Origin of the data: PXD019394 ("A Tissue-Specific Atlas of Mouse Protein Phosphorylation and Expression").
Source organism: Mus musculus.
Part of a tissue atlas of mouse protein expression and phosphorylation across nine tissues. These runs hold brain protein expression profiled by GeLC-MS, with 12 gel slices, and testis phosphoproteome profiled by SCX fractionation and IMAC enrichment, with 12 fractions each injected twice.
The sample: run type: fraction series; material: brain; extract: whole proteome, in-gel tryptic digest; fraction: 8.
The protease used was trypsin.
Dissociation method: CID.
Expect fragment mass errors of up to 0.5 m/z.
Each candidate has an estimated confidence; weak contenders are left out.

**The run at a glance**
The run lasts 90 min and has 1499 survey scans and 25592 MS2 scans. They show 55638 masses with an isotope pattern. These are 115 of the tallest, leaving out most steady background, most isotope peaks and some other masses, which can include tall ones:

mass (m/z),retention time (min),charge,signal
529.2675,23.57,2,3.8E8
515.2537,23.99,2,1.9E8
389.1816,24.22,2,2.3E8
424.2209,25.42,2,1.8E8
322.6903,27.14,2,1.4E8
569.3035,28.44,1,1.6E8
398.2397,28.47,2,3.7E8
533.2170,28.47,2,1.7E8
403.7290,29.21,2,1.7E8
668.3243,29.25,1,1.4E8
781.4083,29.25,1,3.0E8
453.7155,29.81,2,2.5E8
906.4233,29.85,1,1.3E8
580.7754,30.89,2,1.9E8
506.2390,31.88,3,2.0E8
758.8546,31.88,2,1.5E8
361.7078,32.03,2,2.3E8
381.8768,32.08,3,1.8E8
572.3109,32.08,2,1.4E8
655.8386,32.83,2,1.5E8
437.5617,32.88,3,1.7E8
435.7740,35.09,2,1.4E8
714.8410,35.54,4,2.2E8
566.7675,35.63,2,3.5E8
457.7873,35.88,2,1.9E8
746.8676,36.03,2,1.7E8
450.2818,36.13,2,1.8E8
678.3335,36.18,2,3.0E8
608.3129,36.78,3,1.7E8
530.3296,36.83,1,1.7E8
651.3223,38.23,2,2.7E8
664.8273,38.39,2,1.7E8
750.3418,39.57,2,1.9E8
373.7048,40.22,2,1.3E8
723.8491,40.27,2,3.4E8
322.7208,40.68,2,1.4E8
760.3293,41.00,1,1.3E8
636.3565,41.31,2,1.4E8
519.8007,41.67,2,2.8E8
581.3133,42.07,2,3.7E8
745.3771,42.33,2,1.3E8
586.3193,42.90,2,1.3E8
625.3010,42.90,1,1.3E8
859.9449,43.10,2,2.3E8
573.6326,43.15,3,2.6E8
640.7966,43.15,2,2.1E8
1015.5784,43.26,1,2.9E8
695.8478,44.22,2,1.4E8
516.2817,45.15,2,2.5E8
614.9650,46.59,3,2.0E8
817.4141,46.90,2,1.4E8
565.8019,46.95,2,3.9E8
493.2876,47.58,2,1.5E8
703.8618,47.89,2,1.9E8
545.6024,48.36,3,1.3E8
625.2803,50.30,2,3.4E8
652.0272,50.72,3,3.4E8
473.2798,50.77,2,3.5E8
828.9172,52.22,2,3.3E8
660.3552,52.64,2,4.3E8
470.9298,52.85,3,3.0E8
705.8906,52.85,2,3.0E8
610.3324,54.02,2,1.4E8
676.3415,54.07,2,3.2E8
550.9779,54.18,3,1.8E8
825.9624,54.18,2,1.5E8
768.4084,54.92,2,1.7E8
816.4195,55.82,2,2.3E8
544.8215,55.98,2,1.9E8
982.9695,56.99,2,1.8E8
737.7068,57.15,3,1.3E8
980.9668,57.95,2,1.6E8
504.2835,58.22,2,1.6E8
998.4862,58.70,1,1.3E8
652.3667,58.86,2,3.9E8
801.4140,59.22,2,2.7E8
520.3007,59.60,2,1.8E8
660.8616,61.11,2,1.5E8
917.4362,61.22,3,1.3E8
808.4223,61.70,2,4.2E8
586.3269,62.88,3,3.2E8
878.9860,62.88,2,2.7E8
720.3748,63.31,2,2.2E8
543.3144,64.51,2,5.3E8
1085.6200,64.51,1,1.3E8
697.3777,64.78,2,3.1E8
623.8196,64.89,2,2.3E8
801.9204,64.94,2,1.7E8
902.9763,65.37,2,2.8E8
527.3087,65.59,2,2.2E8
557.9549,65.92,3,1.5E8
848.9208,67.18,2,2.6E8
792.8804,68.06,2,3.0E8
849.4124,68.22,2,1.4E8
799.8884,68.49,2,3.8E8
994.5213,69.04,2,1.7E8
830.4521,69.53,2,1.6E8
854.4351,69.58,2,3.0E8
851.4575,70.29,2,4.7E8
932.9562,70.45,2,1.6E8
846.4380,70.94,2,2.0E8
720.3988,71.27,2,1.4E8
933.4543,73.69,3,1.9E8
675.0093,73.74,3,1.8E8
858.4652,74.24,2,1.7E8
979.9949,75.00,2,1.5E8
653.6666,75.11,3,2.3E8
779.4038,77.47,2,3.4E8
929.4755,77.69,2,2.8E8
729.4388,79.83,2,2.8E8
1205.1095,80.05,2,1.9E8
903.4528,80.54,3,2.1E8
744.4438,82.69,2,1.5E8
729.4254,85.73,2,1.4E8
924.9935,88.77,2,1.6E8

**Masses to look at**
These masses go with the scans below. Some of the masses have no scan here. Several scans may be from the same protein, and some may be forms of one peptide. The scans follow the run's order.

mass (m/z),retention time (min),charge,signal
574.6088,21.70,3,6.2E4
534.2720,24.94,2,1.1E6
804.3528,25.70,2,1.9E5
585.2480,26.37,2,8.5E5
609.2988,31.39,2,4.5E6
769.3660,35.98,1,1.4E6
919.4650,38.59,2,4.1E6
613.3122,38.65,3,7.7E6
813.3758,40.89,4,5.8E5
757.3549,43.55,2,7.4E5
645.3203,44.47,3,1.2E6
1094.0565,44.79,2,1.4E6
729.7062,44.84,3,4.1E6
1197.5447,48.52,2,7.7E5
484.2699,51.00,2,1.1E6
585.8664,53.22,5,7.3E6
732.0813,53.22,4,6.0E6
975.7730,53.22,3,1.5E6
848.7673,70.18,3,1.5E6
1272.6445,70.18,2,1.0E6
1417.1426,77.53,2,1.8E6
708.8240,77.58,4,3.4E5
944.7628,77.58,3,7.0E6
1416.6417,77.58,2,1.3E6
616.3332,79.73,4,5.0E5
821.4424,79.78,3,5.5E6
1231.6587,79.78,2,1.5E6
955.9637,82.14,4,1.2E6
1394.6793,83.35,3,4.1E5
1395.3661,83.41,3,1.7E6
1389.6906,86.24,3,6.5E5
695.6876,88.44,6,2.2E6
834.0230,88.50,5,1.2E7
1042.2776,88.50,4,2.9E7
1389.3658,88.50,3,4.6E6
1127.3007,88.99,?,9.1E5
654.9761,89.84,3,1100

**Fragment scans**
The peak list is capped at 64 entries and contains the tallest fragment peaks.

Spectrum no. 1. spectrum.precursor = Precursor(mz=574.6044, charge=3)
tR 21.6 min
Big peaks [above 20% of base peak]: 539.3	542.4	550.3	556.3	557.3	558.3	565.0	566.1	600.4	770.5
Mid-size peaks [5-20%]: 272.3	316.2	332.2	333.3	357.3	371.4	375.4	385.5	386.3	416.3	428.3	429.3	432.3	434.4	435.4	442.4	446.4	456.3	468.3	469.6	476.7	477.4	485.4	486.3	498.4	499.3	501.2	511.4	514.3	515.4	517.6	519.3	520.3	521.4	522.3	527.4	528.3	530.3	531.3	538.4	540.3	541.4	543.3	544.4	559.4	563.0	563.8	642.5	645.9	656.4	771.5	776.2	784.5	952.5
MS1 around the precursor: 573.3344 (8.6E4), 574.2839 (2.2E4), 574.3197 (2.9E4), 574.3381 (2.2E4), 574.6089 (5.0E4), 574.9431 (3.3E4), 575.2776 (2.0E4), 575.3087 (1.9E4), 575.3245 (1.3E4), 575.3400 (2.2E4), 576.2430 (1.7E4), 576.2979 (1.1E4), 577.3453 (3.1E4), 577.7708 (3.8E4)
Marked peaks: y3+ +PC(cam)R = 432.3, y4+ +S = 519.3, y5+ +H = 656.4, y6+ +Q = 784.5, y8+ +PA = 952.5, y8++ = 476.7, b4+ = 456.3, b5++ +S = 272.3, b6+ +V = 642.5, b7+ +Q = 770.5, b8++ +P = 434.4, b12++ = 645.9, y4-H2O+ = 501.2, y7++ or a4+ = 428.3, b7+ iso1 = 771.5
Rank 1: RPSDSVQPAQHSPC(cam)R (prob. 0.90)
Protein: Rhotekin (Rtkn, Q8C6B2)

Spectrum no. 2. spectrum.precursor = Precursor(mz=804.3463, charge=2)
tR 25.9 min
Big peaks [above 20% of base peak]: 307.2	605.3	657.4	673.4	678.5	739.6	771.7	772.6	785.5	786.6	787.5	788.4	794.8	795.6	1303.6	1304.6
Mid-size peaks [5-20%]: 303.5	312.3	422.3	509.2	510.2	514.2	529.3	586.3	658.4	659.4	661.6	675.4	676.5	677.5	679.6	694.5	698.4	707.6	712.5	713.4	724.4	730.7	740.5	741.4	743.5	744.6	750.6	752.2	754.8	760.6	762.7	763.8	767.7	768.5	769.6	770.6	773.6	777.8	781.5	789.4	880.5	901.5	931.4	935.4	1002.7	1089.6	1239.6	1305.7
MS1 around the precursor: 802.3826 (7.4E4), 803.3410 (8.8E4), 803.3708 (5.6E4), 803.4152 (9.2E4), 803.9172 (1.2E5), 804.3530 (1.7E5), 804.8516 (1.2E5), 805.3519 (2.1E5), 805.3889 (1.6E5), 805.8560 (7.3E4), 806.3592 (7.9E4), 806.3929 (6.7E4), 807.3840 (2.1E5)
Marked peaks: y5+ = 529.3, y6+ +G = 586.3, y7+ +S = 673.4, y8+ +D = 788.4, y9+ +L = 901.5, y10+ +T = 1002.7, y11+ +S = 1089.6, y13+ +SQ = 1304.6, b8+ = 935.4, y8+ iso1 = 789.4, y13+ iso1 = 1305.7
Rank 1: C(pam)ESQSTLDSGPGEAR (prob. 0.70); else something else (prob. 0.30)
Protein: Neuronal pentraxin-1 (Nptx1, Q62443), if the peptide is right

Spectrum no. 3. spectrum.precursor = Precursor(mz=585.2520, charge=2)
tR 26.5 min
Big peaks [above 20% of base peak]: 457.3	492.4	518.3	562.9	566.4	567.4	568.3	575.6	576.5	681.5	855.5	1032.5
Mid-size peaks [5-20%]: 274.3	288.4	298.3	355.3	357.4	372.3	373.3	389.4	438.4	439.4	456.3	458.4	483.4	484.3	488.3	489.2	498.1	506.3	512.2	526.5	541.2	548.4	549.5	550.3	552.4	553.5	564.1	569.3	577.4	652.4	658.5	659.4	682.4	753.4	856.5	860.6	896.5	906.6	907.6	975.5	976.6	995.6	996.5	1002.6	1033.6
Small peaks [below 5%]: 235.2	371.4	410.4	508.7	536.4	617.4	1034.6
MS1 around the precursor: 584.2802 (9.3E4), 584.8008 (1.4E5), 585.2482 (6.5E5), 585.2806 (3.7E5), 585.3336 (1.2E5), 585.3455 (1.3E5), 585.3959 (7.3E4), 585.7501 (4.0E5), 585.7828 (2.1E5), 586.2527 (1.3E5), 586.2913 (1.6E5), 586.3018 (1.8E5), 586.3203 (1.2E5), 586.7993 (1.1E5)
Marked peaks: y4+ = 488.3, y7+ +EWG = 860.6, y8+ +D = 975.5, y9+ +G = 1032.5, parent-H2O++ = 576.5, y8+ iso1 = 976.6, y9+ iso1 = 1033.6
Rank 1: HGDEWGEPSR (prob. 0.95)
Protein: Putative E3 ubiquitin-protein ligase UNKL (Unkl, Q5FWH2)

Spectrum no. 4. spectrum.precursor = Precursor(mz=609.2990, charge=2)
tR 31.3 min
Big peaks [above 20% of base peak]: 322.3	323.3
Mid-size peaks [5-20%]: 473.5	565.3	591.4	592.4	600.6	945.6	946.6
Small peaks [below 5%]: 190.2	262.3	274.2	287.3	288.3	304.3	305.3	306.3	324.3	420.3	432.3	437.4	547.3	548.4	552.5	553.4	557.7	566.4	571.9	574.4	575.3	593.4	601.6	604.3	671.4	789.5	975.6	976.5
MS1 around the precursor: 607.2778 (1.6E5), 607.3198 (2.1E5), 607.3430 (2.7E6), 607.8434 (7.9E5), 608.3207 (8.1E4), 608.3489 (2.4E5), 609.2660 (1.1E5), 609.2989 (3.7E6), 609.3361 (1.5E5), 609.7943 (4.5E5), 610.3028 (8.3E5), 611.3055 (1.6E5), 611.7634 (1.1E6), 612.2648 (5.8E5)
Marked peaks: y3+ +KER = 432.3, y4+ +D = 547.3, y8+ = 975.6, parent-H2O++ = 600.6, y4+ iso1 = 548.4, y8+ iso1 = 976.5
Rank 1: IEEGELDKER (prob. 0.90)
Protein: Titin (Ttn, A2ASS6)

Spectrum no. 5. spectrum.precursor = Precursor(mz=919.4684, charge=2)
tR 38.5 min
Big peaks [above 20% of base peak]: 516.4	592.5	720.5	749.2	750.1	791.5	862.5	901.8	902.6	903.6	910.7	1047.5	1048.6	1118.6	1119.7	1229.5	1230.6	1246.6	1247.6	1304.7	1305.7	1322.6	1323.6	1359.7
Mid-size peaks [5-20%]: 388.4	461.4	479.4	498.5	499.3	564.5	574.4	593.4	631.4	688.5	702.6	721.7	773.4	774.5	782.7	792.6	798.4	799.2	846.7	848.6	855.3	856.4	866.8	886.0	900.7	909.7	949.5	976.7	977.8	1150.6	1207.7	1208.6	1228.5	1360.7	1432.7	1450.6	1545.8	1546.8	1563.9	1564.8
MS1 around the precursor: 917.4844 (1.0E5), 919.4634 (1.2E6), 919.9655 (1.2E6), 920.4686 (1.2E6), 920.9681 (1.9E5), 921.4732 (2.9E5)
Marked peaks: y6+ = 592.5, y11+ = 1118.6, y12+ +E = 1247.6, y16++ = 862.5, b6+ = 720.5, b11+ = 1246.6, b13+ +VS = 1432.7, b4-NH3+ = 461.4, b11-H2O+ = 1228.5, b5-NH3+ or y6-H2O+ = 574.4, parent-H2O++ = 910.7, y6+ iso1 = 593.4, b6+ iso1 = 721.7, y11+ iso1 = 1119.7
Rank 1: NVYTLEIRN(deam)AAVSDSGK (prob. 0.85); else something else (prob. 0.15)
Protein: Titin (Ttn, A2ASS6)

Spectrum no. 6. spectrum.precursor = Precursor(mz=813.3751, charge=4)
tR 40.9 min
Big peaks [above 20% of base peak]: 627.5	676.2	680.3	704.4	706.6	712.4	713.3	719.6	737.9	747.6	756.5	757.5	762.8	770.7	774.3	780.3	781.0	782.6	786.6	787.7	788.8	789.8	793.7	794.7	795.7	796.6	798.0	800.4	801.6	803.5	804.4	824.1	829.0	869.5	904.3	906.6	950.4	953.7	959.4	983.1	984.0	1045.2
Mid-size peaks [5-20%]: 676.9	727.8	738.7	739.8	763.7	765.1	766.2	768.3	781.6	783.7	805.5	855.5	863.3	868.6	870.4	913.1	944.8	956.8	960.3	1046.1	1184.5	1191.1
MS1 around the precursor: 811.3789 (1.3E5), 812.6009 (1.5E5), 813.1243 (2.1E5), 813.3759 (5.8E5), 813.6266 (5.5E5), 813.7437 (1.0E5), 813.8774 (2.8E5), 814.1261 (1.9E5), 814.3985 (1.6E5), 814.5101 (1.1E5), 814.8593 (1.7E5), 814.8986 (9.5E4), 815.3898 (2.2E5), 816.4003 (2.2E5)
Marked peaks: y5+ = 627.5, y6+ +E = 756.5, y7+ +V = 855.5, y8+ +T = 956.8, y20+++ = 794.7, y24+++ = 950.4, b7+ = 782.6, b8+ +S = 869.5, y6+ iso1 = 757.5, b7+ iso1 = 783.7, b8+ iso1 = 870.4
Rank 1: GNMVDQHSPEEGTRPHFITC(cam)TVEHDSIR as its M+1 isotope (prob. 0.75); else GN(deam)MVDQHSPEEGTRPHFITC(cam)TVEHDSIR (prob. 0.10); else something else (prob. 0.15)
Protein: Selenocysteine lyase (Scly, Q9JLI6)

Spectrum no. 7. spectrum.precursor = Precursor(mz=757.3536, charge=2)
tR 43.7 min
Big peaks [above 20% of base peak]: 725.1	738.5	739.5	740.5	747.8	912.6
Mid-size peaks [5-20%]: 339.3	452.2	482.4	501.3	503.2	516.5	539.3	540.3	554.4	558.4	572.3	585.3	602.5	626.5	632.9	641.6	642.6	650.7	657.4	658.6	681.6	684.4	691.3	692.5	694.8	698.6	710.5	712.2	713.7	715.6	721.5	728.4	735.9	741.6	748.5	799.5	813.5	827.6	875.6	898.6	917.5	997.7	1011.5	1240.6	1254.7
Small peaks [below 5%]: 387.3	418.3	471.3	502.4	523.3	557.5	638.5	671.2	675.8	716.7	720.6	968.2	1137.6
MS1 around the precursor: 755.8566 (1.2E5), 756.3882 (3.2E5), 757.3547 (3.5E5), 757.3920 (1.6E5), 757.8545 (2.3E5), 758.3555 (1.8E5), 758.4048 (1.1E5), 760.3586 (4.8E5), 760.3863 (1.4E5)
Marked peaks: y5+ = 698.6, y6+ +D = 813.5, y7+ +V = 912.6, y8+ +V = 1011.5, y10+ +NE = 1254.7, b4+ = 503.2, b5+ +V = 602.5, b8+ +VDT = 917.5, b5-NH3+ = 585.3, b6-NH3+ = 684.4, b7-NH3+ = 799.5, parent-H2O++ = 748.5
Rank 1: VC(cam)NEVVDTC(pam)LYK (prob. 0.40); else something else (prob. 0.60)
Protein: Protein phosphatase 1A (Ppm1a, P49443), if the peptide is right

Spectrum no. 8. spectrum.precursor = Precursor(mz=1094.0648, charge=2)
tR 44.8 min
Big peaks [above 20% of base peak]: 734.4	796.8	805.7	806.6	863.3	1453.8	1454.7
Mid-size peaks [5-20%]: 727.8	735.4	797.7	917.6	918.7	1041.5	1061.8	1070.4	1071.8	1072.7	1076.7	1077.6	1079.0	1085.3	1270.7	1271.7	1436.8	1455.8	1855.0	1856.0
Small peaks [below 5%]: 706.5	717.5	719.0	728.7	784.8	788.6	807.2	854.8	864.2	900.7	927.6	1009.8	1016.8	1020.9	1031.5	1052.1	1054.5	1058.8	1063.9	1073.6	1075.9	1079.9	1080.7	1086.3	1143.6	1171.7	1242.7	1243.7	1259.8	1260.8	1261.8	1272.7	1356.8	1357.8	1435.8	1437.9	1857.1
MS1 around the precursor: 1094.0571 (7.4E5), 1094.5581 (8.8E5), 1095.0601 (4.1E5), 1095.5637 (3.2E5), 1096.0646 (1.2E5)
Marked peaks: y9+ = 917.6, y13+ = 1259.8, y14+ +P = 1356.8, y15+ +P = 1453.8, y15++ = 727.8, y16++ +R = 805.7, y17++ +D = 863.3, y18++ +E = 927.6, y20++ +VY = 1058.8, b6+ = 734.4, b10+ = 1072.7, b11+ +V = 1171.7, b12+ +V = 1270.7, b18+ = 1855.0, y15-H2O+ = 1435.8, y15-NH3+ = 1436.8, b6-NH3+ = 717.5, b10-H2O+ = 1054.5, a6+ = 706.5, parent-H2O++ = 1085.3, b6+ iso1 = 735.4, y9+ iso1 = 918.7, b10+ iso1 = 1073.6, b12+ iso1 = 1271.7, y14+ iso1 = 1357.8, y15-NH3+ iso1 = 1437.9, y15+ iso1 = 1454.7, b18+ iso1 = 1856.0
Rank 1: AVYEDRPPGSVVPTSVAEASR (prob. 0.90)
Protein: WD repeat-containing protein 13 (Wdr13, Q91V09)

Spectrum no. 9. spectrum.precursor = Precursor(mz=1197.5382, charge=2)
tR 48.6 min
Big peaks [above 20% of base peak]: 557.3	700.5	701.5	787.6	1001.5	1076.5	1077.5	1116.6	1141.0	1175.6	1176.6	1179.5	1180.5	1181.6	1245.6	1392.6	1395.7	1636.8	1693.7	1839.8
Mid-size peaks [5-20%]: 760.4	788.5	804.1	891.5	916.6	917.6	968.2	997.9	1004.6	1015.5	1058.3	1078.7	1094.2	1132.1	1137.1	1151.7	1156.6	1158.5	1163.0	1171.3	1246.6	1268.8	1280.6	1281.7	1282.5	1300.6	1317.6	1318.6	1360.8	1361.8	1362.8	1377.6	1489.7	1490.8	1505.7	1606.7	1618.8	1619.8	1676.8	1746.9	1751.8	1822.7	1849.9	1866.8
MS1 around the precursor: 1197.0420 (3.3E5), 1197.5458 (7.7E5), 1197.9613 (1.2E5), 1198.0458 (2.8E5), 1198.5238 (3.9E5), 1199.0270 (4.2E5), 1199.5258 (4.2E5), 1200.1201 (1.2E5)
Marked peaks: y6+ = 700.5, y7+ +S = 787.6, y8+ +E = 916.6, y9+ +C(cam) = 1076.5, y10+ +V = 1175.6, y12+ +NA = 1360.8, y13+ +E = 1489.7, y14+ +E = 1618.8, y16+ +GA = 1746.9, y18++ +ST = 968.2, b13+ = 1317.6, b15+ +C(cam)E = 1606.7, b16+ +S = 1693.7, y10-NH3+ = 1158.5, b10-H2O+ = 1015.5, b13-NH3+ = 1300.6, y6+ iso1 = 701.5, y7+ iso1 = 788.5, y9+ iso1 = 1077.5, y10+ iso1 = 1176.6, b13+ iso1 = 1318.6, y12+ iso1 = 1361.8, y13+ iso1 = 1490.8, y14+ iso1 = 1619.8
Rank 1: EDTLSTGAEENAVC(cam)ESPVETVR as its M+1 isotope (prob. 0.90)
Protein: Breast carcinoma-amplified sequence 1 homolog (Bcas1, Q80YN3)

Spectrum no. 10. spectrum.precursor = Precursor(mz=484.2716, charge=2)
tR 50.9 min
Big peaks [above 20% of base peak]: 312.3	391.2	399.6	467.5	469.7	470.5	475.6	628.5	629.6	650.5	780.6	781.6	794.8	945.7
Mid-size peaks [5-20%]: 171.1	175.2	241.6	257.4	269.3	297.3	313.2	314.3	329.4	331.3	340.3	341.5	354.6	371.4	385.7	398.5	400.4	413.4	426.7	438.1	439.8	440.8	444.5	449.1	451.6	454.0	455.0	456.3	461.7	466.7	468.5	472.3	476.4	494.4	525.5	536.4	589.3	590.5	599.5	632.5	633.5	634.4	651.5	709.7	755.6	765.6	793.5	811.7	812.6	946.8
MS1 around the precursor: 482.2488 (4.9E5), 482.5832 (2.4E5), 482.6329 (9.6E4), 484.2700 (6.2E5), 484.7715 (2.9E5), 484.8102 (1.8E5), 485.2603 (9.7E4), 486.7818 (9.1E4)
Marked peaks: none
Rank 1: not identified

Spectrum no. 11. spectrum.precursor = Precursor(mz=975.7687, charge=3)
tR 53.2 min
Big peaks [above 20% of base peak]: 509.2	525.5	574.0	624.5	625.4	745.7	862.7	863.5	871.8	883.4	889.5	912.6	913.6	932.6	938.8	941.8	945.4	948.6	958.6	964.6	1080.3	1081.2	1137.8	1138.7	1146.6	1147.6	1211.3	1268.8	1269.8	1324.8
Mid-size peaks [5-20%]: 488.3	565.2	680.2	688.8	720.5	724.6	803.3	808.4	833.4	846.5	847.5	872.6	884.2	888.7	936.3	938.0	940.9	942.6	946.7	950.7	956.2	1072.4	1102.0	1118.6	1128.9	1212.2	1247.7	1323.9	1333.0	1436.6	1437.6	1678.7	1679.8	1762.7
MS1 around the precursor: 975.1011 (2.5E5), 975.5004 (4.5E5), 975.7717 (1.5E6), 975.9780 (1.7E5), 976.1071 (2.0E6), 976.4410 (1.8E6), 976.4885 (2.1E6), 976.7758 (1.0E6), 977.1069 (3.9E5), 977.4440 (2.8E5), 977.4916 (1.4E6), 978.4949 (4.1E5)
Marked peaks: y4+ = 488.3, y6+ +VH = 724.6, y8+ +GM = 912.6, y9++ +H = 525.5, y10+ +P = 1146.6, y10++ = 574.0, y11+ +T = 1247.7, y12++ +E = 688.8, y13++ +I = 745.7, y14++ +D = 803.3, y15++ +H = 871.8, y16++ +E = 936.3, y18++ +C(cam)Q = 1080.3, y18+++ = 720.5, y19++ +D = 1137.8, y20++ +F = 1211.3, y21++ +D = 1268.8, y22++ +Q = 1333.0, y23+++ +F = 938.0, b11+ = 1436.6, b13+ +IE = 1678.7, b15++ +TP = 938.8, y16+++ or y11++ = 624.5, b21+++ or y21+++ = 846.5, y8+ iso1 = 913.6, b11+ iso1 = 1437.6
Rank 1: NFQDFDC(cam)QEHDIETPHGMVHVTIR (prob. 0.99)
Protein: Protein NDRG3 (Ndrg3, Q9QYF9)

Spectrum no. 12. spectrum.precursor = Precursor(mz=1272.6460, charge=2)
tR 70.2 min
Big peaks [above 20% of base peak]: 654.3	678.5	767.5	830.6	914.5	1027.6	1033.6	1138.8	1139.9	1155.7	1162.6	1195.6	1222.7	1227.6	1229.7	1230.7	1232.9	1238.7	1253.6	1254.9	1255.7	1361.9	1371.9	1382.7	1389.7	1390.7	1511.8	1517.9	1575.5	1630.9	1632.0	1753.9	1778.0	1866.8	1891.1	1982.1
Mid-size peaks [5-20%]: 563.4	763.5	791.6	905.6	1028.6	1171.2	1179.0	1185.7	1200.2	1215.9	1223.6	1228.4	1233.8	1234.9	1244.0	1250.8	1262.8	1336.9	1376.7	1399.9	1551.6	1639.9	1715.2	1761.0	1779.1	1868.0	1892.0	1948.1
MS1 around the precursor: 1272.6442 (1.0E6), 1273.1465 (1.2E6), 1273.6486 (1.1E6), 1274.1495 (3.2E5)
Marked peaks: y6+ = 654.3, y7+ +L = 767.5, y8+ +F = 914.5, y9+ +L = 1027.6, y10+ +Q = 1155.7, y12+ +NL = 1382.7, y13+ +E = 1511.8, y14+ +Q = 1639.9, y15+ +N = 1753.9, y16+ +I = 1866.8, y17+ +D = 1982.1, b5+ = 563.4, b6+ +D = 678.5, b7+ +I = 791.6, b8+ +N = 905.6, b9+ +Q = 1033.6, b10+ +E = 1162.6, b12+ +NL = 1389.7, b13+ +Q = 1517.9, b14+ +L = 1630.9, b15+ +F = 1778.0, b16+ +L = 1891.1, b17+ +G = 1948.1, b21++ = 1185.7, y11-H2O+ = 1250.8, b15-NH3+ = 1761.0, a7+ = 763.5, y9+ iso1 = 1028.6, b12+ iso1 = 1390.7, b14+ iso1 = 1632.0, b15+ iso1 = 1779.1, y16+ iso1 = 1868.0, b16+ iso1 = 1892.0
Rank 1: LHIAQDINQENLQLFLGSYN(deam)GR (prob. 0.90)
Protein: Protein NDRG3 (Ndrg3, Q9QYF9)

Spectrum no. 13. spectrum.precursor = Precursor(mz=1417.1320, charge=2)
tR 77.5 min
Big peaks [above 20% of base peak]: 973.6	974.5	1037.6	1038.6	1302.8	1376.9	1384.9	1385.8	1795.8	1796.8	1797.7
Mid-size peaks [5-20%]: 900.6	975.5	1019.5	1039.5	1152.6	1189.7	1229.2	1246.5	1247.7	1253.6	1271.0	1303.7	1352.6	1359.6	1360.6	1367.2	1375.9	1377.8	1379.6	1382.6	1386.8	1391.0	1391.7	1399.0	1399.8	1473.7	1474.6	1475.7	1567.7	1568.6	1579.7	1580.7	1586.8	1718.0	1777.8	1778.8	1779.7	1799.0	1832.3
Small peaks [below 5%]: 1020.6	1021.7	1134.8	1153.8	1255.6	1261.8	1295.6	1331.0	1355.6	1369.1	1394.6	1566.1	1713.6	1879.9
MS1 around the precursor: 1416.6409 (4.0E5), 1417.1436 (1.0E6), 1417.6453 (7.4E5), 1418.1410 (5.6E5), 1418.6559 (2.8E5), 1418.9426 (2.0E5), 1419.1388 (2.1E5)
Marked peaks: y8+ = 1037.6, y9+ +D = 1152.6, y10+ +T = 1253.6, y12+ +GY = 1473.7, y13+ +L = 1586.8, b7+ = 900.6, b13+ = 1580.7, b15+ +TD = 1796.8, y8-H2O+ = 1019.5, b15-H2O+ = 1778.8, b15-NH3+ = 1779.7, a8+ = 973.6, y11-NH3+ or b12-H2O+ = 1399.8, y8+ iso1 = 1038.6, y9+ iso1 = 1153.8, y12+ iso1 = 1474.6, b15+ iso1 = 1797.7
Rank 1: LDWSHNFTN(deam)MLGYTDPQFTELM(ox)R (prob. 0.30); else LDWSHNFTNMLGYTDPQFTELM(ox)R as its M+1 isotope (prob. 0.25); else LDWSHN(deam)FTNMLGYTDPQFTELM(ox)R (prob. 0.20); else something else (prob. 0.25)
Protein: Citrate synthase, mitochondrial (Cs, Q9CZU6), if the peptide is right

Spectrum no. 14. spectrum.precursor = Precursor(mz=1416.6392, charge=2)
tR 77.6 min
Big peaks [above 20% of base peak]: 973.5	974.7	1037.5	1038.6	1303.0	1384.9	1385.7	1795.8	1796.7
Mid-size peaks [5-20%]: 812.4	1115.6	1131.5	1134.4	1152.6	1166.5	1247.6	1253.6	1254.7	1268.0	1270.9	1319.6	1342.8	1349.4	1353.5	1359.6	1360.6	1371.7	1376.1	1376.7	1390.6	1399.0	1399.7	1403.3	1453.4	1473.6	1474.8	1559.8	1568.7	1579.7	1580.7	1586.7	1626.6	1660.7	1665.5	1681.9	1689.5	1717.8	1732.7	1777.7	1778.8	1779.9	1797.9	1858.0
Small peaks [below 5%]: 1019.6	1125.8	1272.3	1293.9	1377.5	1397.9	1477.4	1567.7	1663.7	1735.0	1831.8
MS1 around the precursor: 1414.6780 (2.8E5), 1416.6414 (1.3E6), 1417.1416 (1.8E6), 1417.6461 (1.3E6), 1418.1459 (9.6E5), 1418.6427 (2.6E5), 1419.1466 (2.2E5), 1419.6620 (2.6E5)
Marked peaks: y6+ = 812.4, y8+ +PQ = 1037.5, y9+ +D = 1152.6, y10+ +T = 1253.6, y12+ +GY = 1473.6, y13+ +L = 1586.7, y14+ +M = 1717.8, y15+ +N = 1831.8, y19++ = 1166.5, y21++ +WS = 1303.0, b9+ = 1115.6, b11+ +ML = 1359.6, b13+ +GY = 1579.7, b15+ +TD = 1795.8, y13-H2O+ = 1568.7, b14-NH3+ = 1663.7, b15-H2O+ = 1777.7, b15-NH3+ = 1778.8, a8+ = 973.5, b12-NH3+ or y11-NH3+ = 1399.7, y8+ iso1 = 1038.6, y10+ iso1 = 1254.7, y12+ iso1 = 1474.8, b13+ iso1 = 1580.7, b15-NH3+ iso1 = 1779.9, b15+ iso1 = 1796.7
Rank 1: LDWSHNFTNMLGYTDPQFTELM(ox)R (prob. 0.90)
Protein: Citrate synthase, mitochondrial (Cs, Q9CZU6)

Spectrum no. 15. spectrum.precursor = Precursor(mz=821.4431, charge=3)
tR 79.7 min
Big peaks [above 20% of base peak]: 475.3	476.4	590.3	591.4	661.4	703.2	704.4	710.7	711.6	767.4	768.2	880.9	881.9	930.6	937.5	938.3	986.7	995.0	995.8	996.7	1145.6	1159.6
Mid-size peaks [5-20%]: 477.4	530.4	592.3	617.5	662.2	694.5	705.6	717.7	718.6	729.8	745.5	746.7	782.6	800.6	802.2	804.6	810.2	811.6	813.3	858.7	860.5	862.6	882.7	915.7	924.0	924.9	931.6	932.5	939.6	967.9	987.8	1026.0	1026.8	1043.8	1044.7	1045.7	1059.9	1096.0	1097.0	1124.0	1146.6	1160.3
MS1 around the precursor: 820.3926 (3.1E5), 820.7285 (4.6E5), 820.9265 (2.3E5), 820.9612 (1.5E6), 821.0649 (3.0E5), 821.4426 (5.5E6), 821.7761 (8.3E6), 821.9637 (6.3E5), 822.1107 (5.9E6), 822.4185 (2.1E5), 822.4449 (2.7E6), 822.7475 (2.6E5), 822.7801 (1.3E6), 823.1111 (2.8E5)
Marked peaks: y4+ = 475.3, y5+ +D = 590.3, y6+ +I = 703.2, y8+ +IN = 930.6, b13++ = 710.7, b14++ +L = 767.4, b16++ +IN = 880.9, b17++ +I = 937.5, b18++ +D = 995.0, y8+ iso1 = 931.6
Rank 1: FALNHPELVEGLVLINIDPC(cam)AK (prob. 0.60); else something else (prob. 0.40)
Protein: Protein NDRG3 (Ndrg3, Q9QYF9), if the peptide is right

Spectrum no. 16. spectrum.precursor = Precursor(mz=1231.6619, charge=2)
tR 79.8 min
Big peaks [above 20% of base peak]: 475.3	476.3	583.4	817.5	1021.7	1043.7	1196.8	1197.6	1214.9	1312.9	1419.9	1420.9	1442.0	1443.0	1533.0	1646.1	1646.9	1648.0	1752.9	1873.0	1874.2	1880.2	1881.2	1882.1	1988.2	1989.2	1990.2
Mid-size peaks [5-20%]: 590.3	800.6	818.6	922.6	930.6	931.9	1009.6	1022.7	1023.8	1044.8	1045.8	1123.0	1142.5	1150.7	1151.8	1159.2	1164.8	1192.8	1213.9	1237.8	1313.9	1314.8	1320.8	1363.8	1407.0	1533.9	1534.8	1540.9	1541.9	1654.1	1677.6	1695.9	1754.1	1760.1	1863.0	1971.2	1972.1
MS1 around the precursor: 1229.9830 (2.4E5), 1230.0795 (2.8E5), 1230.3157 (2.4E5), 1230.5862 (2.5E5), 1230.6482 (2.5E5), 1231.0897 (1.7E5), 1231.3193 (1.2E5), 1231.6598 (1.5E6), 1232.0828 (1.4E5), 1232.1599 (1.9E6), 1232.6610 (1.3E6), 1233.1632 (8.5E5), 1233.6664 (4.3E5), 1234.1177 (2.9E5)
Marked peaks: y4+ = 475.3, y5+ +D = 590.3, y7+ +NI = 817.5, y8+ +I = 930.6, y9+ +L = 1043.7, y12+ +GLV = 1312.9, y13+ +E = 1442.0, y14+ +V = 1540.9, y15+ +L = 1654.1, y17+ +PE = 1880.2, b5+ = 583.4, b8+ +PEL = 922.6, b9+ +V = 1021.7, b10+ +E = 1150.7, b12+ +GL = 1320.8, b13+ +V = 1419.9, b14+ +L = 1533.0, b15+ +I = 1646.1, b16+ +N = 1760.1, b17+ +I = 1873.0, b18+ +D = 1988.2, y11-H2O+ = 1237.8, b18-NH3+ = 1971.2, y4+ iso1 = 476.3, y7+ iso1 = 818.6, b9+ iso1 = 1022.7, y9+ iso1 = 1044.8, b10+ iso1 = 1151.8, y12+ iso1 = 1313.9, b14+ iso1 = 1533.9, y14+ iso1 = 1541.9, b15+ iso1 = 1646.9, b17+ iso1 = 1874.2, y17+ iso1 = 1881.2, b18-NH3+ iso1 = 1972.1, b18+ iso1 = 1989.2
Rank 1: FALNHPELVEGLVLINIDPC(cam)AK (prob. 0.99)
Protein: Protein NDRG3 (Ndrg3, Q9QYF9)

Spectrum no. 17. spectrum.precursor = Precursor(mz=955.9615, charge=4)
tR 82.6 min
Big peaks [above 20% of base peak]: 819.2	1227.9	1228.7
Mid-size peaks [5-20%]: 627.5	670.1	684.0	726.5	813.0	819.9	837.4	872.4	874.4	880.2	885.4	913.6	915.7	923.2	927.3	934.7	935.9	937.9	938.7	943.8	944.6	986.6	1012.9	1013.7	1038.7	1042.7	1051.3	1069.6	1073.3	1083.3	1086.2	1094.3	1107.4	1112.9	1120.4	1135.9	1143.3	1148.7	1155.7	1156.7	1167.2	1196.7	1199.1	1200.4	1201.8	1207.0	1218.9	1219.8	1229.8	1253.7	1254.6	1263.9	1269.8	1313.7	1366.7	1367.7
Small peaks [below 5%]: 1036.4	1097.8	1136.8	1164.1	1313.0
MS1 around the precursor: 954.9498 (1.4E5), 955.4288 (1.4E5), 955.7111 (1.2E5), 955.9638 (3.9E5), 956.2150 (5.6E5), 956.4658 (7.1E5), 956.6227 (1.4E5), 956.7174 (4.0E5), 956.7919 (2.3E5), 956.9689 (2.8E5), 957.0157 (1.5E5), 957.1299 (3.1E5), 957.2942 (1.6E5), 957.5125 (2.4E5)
Marked peaks: y18++ = 986.6, y23++ = 1227.9, y23+++ = 819.2, b11+ = 1196.7, b12+ +G = 1253.7, b12++ = 627.5, b13+ +L = 1366.7, b13++ = 684.0, b8+ or y26+++ = 913.6, b12+ iso1 = 1254.6, b13+ iso1 = 1367.7
Rank 1: VEMEDAHTAVIGLPSGLETWSFFAVYDGHAGSQ(deam)VAK (prob. 0.55); else VEMEDAHTAVIGLPSGLETWSFFAVYDGHAGSQVAK as its M+1 isotope (prob. 0.10); else something else (prob. 0.35)
Protein: Protein phosphatase 1A (Ppm1a, P49443), if the peptide is right

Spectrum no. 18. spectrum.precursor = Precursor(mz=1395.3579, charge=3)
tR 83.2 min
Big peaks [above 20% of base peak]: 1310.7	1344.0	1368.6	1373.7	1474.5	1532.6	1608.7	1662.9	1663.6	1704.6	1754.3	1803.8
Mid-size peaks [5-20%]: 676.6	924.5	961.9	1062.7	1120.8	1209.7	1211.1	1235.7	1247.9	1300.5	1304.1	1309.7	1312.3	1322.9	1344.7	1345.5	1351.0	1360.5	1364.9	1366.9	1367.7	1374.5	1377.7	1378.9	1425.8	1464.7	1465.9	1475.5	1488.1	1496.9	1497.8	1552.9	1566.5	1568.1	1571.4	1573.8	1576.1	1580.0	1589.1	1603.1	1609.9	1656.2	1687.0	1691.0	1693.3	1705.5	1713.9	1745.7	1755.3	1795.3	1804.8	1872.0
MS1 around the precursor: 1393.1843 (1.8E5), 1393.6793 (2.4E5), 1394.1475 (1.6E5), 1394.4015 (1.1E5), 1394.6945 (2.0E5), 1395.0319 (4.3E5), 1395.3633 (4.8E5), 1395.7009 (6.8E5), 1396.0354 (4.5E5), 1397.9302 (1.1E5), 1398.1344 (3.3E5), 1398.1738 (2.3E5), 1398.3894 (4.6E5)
Marked peaks: y8+ = 924.5, y11+ +TAL = 1209.7, y12+ +I = 1322.9, y14+ +AA = 1464.7, y20++ = 1062.7, y28++ = 1532.6, y29++ +L = 1589.1, y32++ +VTM = 1754.3, y33++ +V = 1803.8, b7+ = 676.6, b11+ = 1120.8, b12+ +D = 1235.7, b14+ +NF = 1496.9, b25++ = 1360.5, b28++ +AAI = 1488.1, b30++ +TA = 1573.8, b14+ iso1 = 1497.8
Rank 1: AALPSHVVTMLDNFPTN(deam)LHPM(ox)SQLSAAITALNSESNFAR as its M+1 isotope (prob. 0.40); else AALPSHVVTMLDN(deam)FPTNLHPM(ox)SQLSAAITALNSESNFAR as its M+1 isotope (prob. 0.40); else AALPSHVVTMLDNFPTNLHPM(ox)SQ(deam)LSAAITALNSESNFAR as its M+1 isotope (prob. 0.10)
Protein: Citrate synthase, mitochondrial (Cs, Q9CZU6)

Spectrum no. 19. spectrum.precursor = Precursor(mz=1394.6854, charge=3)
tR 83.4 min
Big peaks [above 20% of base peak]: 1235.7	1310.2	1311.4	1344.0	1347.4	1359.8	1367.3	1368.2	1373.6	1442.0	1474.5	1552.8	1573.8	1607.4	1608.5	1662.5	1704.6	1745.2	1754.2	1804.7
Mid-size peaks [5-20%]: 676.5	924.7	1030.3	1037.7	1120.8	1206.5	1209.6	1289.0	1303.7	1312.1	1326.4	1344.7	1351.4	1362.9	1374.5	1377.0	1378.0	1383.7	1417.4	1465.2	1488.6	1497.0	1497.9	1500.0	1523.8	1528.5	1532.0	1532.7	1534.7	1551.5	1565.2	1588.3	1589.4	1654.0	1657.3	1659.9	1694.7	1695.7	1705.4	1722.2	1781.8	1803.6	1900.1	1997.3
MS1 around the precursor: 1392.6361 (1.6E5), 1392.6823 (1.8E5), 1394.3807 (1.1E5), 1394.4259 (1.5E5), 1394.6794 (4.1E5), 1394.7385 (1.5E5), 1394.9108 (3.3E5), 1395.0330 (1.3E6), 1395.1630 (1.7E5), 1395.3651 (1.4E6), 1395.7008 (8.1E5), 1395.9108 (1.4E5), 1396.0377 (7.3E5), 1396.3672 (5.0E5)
Marked peaks: y9+ = 1037.7, y11+ +TA = 1209.6, y25++ = 1344.0, y26++ +F = 1417.4, y27++ +N = 1474.5, y28++ +D = 1532.0, y29++ +L = 1588.3, y30++ +M = 1654.0, y31++ +T = 1704.6, y32++ +V = 1754.2, y33++ +V = 1803.6, y37+++ = 1347.4, b7+ = 676.5, b11+ = 1120.8, b12+ +D = 1235.7, b16+ = 1694.7, b19++ +NLH = 1030.3, b25++ = 1359.8, y15-NH3+ = 1534.7, y8+ or b26-H2O+++ = 924.7
Rank 1: AALPSHVVTMLDNFPTNLHPM(ox)SQLSAAITALNSESNFAR (prob. 0.90)
Protein: Citrate synthase, mitochondrial (Cs, Q9CZU6)

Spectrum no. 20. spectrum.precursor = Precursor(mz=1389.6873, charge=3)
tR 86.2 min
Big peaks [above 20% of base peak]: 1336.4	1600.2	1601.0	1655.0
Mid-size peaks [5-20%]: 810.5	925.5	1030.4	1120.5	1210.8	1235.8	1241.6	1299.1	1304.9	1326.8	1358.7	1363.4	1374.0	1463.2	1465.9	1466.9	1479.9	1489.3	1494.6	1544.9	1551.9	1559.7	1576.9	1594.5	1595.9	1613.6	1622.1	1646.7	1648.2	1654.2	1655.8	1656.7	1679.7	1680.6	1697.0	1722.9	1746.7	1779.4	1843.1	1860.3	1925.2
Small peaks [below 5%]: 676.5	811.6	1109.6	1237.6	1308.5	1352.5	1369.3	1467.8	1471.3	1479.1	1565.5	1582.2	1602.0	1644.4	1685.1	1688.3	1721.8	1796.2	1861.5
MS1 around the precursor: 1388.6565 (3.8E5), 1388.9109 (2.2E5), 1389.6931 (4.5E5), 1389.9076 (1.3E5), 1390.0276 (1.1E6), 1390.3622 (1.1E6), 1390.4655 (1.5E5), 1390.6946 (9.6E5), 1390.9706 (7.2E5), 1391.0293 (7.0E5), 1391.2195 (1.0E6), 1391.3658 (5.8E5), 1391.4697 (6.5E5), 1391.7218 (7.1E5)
Against scan 19, the neutral mass is about 14.99 Da lighter. The peaks in common include scan 19's b7+, b12+ and b19++. Moved by the same mass, divided by the ion's charge: that scan's y25++ to 1336.4, y27++ to 1466.9, y30++ to 1646.7, y31++ to 1697.0, y32++ to 1746.7.
Marked peaks: y7+ = 810.5, y8+ +N(deam) = 925.5, y10+ +AL = 1109.6, y11+ +T = 1210.8, y14+ +AAI = 1465.9, y25++ = 1336.4, y27++ +NF = 1466.9, y30++ +MLD = 1646.7, y31++ +T = 1697.0, y32++ +V = 1746.7, y33++ +V = 1796.2, y36+++ +PSH = 1304.9, b7+ = 676.5, b12+ = 1235.8, b19++ = 1030.4, b30++ = 1565.5, b31++ +L = 1622.1, b32++ +N(deam) = 1679.7, b33++ +S = 1722.9, b15-NH3+ = 1576.9, y7+ iso1 = 811.6
Rank 1: AALPSHVVTMLDNFPTNLHPMSQLSAAITALN(deam)SESNFAR (prob. 0.80); else AALPSHVVTMLDNFPTNLHPMSQLSAAITALNSESN(deam)FAR (prob. 0.05); else something else (prob. 0.15)
Protein: Citrate synthase, mitochondrial (Cs, Q9CZU6)

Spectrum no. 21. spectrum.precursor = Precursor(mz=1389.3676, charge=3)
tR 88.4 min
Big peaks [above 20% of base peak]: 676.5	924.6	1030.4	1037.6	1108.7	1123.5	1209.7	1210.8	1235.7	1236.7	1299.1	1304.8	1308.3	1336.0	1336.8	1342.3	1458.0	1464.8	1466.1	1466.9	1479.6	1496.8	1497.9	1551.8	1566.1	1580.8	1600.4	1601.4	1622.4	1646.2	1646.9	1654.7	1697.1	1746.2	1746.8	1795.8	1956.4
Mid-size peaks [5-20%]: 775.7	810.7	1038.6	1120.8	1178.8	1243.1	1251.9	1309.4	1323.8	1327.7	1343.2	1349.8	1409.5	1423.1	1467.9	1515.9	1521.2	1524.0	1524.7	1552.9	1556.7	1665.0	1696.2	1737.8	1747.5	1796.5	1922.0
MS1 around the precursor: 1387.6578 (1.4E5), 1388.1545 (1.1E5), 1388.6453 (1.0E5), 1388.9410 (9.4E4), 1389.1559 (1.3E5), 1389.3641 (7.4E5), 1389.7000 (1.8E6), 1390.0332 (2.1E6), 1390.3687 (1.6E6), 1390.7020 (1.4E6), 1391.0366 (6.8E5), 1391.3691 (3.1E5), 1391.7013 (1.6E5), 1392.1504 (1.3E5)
Relative to scan 19, this peptide measures about 15.95 Da lighter. Shared peaks include scan 19's b7+, b11+, b12+, b19++, y9+ and y11+. Moved by the same mass, divided by the ion's charge: that scan's y25++ to 1336.0, y26++ to 1409.5, y27++ to 1466.1, y28++ to 1524.0, y29++ to 1580.8.
Marked peaks: y8+ = 924.6, y9+ +L = 1037.6, y10+ +A = 1108.7, y11+ +T = 1209.7, y14+ +AAI = 1464.8, y15+ +S = 1551.8, y16+ +L = 1665.0, y21++ = 1123.5, y25++ = 1336.0, y26++ +F = 1409.5, y27++ +N = 1466.1, y28++ +D = 1524.0, y29++ +L = 1580.8, y30++ +M = 1646.2, y31++ +T = 1696.2, y32++ +V = 1746.2, y33++ +V = 1795.8, y36++ +PSH = 1956.4, y37+++ +L = 1342.3, b7+ = 676.5, b8+ +V = 775.7, b11+ +TML = 1120.8, b12+ +D = 1235.7, b13+ +N = 1349.8, b14+ +F = 1496.8, b18+ = 1922.0, b19++ +H = 1030.4, b23++ = 1251.9, b24++ +L = 1308.3, b27++ +SAA = 1423.1, b28++ +I = 1479.6, y16-H2O+ = 1646.9, b22-H2O++ = 1178.8, y36+++ or y12-H2O+ = 1304.8, y9+ iso1 = 1038.6, y11+ iso1 = 1210.8, b14+ iso1 = 1497.9, y15+ iso1 = 1552.9
Rank 1: AALPSHVVTMLDNFPTNLHPMSQLSAAITALNSESNFAR (prob. 0.99)
Protein: Citrate synthase, mitochondrial (Cs, Q9CZU6)

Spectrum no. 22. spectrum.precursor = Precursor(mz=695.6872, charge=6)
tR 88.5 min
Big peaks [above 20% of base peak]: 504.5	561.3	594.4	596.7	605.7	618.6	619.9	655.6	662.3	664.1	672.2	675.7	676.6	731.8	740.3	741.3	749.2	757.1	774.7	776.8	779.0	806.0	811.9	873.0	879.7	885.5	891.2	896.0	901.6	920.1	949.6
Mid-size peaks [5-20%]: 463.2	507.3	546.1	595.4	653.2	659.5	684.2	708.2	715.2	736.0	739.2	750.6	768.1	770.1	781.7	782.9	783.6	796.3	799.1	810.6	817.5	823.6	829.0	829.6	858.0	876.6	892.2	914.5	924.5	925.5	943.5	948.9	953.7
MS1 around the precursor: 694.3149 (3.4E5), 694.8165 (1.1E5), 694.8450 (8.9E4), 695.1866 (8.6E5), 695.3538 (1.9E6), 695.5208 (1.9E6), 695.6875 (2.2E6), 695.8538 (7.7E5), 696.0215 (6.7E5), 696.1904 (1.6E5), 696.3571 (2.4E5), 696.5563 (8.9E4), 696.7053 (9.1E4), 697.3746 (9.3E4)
Marked peaks: y4+ = 507.3, y5+ +S = 594.4, y8+ +NSE = 924.5, y25+++ = 891.2, b9+ = 876.6, b10++ +M = 504.5, b12++ +LD = 618.6, b13++ +N = 675.7, y21+++ or b14++ = 749.2, y5+ iso1 = 595.4
Rank 1: AALPSHVVTMLDNFPTNLHPMSQLSAAITALNSESNFAR as its M+3 isotope (prob. 0.35); else AALPSHVVTMLDNFPTNLHPMSQLSAAITALN(deam)SESNFAR as its M+2 isotope (prob. 0.25); else AALPSHVVTMLDN(deam)FPTNLHPMSQLSAAITALNSESNFAR as its M+2 isotope (prob. 0.05); else AALPSHVVTMLDNFPTN(deam)LHPMSQLSAAITALNSESNFAR as its M+2 isotope (prob. 0.05); else something else (prob. 0.30)
Protein: Citrate synthase, mitochondrial (Cs, Q9CZU6), if the peptide is right

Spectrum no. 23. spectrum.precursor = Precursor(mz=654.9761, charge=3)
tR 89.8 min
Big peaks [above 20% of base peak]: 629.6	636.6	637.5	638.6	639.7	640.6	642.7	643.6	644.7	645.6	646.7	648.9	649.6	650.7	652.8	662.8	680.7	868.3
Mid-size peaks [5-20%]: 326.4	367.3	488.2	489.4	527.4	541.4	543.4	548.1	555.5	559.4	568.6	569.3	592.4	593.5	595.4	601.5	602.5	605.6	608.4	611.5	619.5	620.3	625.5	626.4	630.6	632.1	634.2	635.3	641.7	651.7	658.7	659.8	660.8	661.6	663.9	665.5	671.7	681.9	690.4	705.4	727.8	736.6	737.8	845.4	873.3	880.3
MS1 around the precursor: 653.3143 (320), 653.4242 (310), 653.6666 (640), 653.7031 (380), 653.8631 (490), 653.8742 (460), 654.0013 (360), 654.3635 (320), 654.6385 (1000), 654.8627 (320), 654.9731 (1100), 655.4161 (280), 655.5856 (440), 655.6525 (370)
Marked peaks: y5+ = 559.4, y6+ +M = 690.4, y10++ = 629.6, b4+ = 592.4, b5+ +I = 705.4, b6+ +Y = 868.3, b9++ +EDC(cam) = 636.6, y5-H2O+ = 541.4, y9++ or b8-H2O++ = 548.1, parent-H2O+++ = 648.9
Rank 1: YWELIYEDC(cam)MDLIAK as its M+1 isotope (prob. 0.30); else something else (prob. 0.70)
Protein: Citrate synthase, mitochondrial (Cs, Q9CZU6), if the peptide is right

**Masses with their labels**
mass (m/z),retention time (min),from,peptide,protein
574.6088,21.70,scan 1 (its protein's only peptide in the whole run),RPSDSVQPAQHSPC(cam)R,Rtkn (rests on one peptide)
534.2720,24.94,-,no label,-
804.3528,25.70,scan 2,C(pam)ESQSTLDSGPGEAR (uncertain),"Nptx1, if the peptide is right"
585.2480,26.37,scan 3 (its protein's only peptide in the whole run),HGDEWGEPSR,Unkl (rests on one peptide)
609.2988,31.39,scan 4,IEEGELDKER,Ttn
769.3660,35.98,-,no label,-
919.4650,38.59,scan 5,NVYTLEIRN(deam)AAVSDSGK,Ttn
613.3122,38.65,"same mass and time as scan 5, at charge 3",NVYTLEIRN(deam)AAVSDSGK,Ttn
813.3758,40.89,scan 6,GNMVDQHSPEEGTRPHFITC(cam)TVEHDSIR as its M+1 isotope (uncertain),Scly
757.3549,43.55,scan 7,VC(cam)NEVVDTC(pam)LYK (only a guess),"Ppm1a, if the peptide is right"
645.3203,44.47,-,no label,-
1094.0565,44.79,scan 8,AVYEDRPPGSVVPTSVAEASR,Wdr13
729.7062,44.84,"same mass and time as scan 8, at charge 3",AVYEDRPPGSVVPTSVAEASR,Wdr13
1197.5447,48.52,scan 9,EDTLSTGAEENAVC(cam)ESPVETVR as its M+1 isotope,Bcas1
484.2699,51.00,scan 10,no label,-
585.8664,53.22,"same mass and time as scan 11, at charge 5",NFQDFDC(cam)QEHDIETPHGMVHVTIR,Ndrg3
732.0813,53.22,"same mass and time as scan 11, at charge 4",NFQDFDC(cam)QEHDIETPHGMVHVTIR,Ndrg3
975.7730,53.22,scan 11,NFQDFDC(cam)QEHDIETPHGMVHVTIR,Ndrg3
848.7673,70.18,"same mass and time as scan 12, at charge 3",LHIAQDINQENLQLFLGSYN(deam)GR,Ndrg3
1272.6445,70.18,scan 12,LHIAQDINQENLQLFLGSYN(deam)GR,Ndrg3
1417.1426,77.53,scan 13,LDWSHNFTN(deam)MLGYTDPQFTELM(ox)R (only a guess),"Cs, if the peptide is right"
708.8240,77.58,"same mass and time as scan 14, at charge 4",LDWSHNFTNMLGYTDPQFTELM(ox)R,Cs
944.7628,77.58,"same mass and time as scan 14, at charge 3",LDWSHNFTNMLGYTDPQFTELM(ox)R,Cs
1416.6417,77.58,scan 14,LDWSHNFTNMLGYTDPQFTELM(ox)R,Cs
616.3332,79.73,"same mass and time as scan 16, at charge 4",FALNHPELVEGLVLINIDPC(cam)AK,Ndrg3
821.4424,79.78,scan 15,FALNHPELVEGLVLINIDPC(cam)AK (uncertain),"Ndrg3, if the peptide is right"
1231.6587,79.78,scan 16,FALNHPELVEGLVLINIDPC(cam)AK,Ndrg3
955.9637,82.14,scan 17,VEMEDAHTAVIGLPSGLETWSFFAVYDGHAGSQ(deam)VAK (uncertain),"Ppm1a, if the peptide is right"
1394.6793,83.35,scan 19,AALPSHVVTMLDNFPTNLHPM(ox)SQLSAAITALNSESNFAR,Cs
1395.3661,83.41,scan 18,AALPSHVVTMLDNFPTN(deam)LHPM(ox)SQLSAAITALNSESNFAR as its M+1 isotope (uncertain),Cs
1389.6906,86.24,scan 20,AALPSHVVTMLDNFPTNLHPMSQLSAAITALN(deam)SESNFAR (site uncertain),Cs
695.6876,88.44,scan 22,AALPSHVVTMLDNFPTNLHPMSQLSAAITALNSESNFAR as its M+3 isotope (only a guess),"Cs, if the peptide is right"
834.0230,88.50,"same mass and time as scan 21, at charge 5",AALPSHVVTMLDNFPTNLHPMSQLSAAITALNSESNFAR,Cs
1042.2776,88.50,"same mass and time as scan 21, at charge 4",AALPSHVVTMLDNFPTNLHPMSQLSAAITALNSESNFAR,Cs
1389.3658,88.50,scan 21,AALPSHVVTMLDNFPTNLHPMSQLSAAITALNSESNFAR,Cs
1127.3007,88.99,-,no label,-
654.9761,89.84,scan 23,YWELIYEDC(cam)MDLIAK as its M+1 isotope (only a guess),"Cs, if the peptide is right"

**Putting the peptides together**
- Scans 4 and 5: 2 peptides of Titin (Ttn, A2ASS6). These scans cover residues 16929-16938 and 34976-34992 of its 35213 residues.
- Scans 11, 12 and 16: 3 peptides of Protein NDRG3 (Ndrg3, Q9QYF9). These scans cover residues 24-47, 147-168 and 211-232 of its 375 residues. Scan 15 may belong here too.
- Scans 14, 18, 19, 20 and 21: 2 peptides of Citrate synthase, mitochondrial (Cs, Q9CZU6). These scans cover residues 145-183 and 234-256 of its 464 residues. Scans 13, 22 and 23 may belong here too.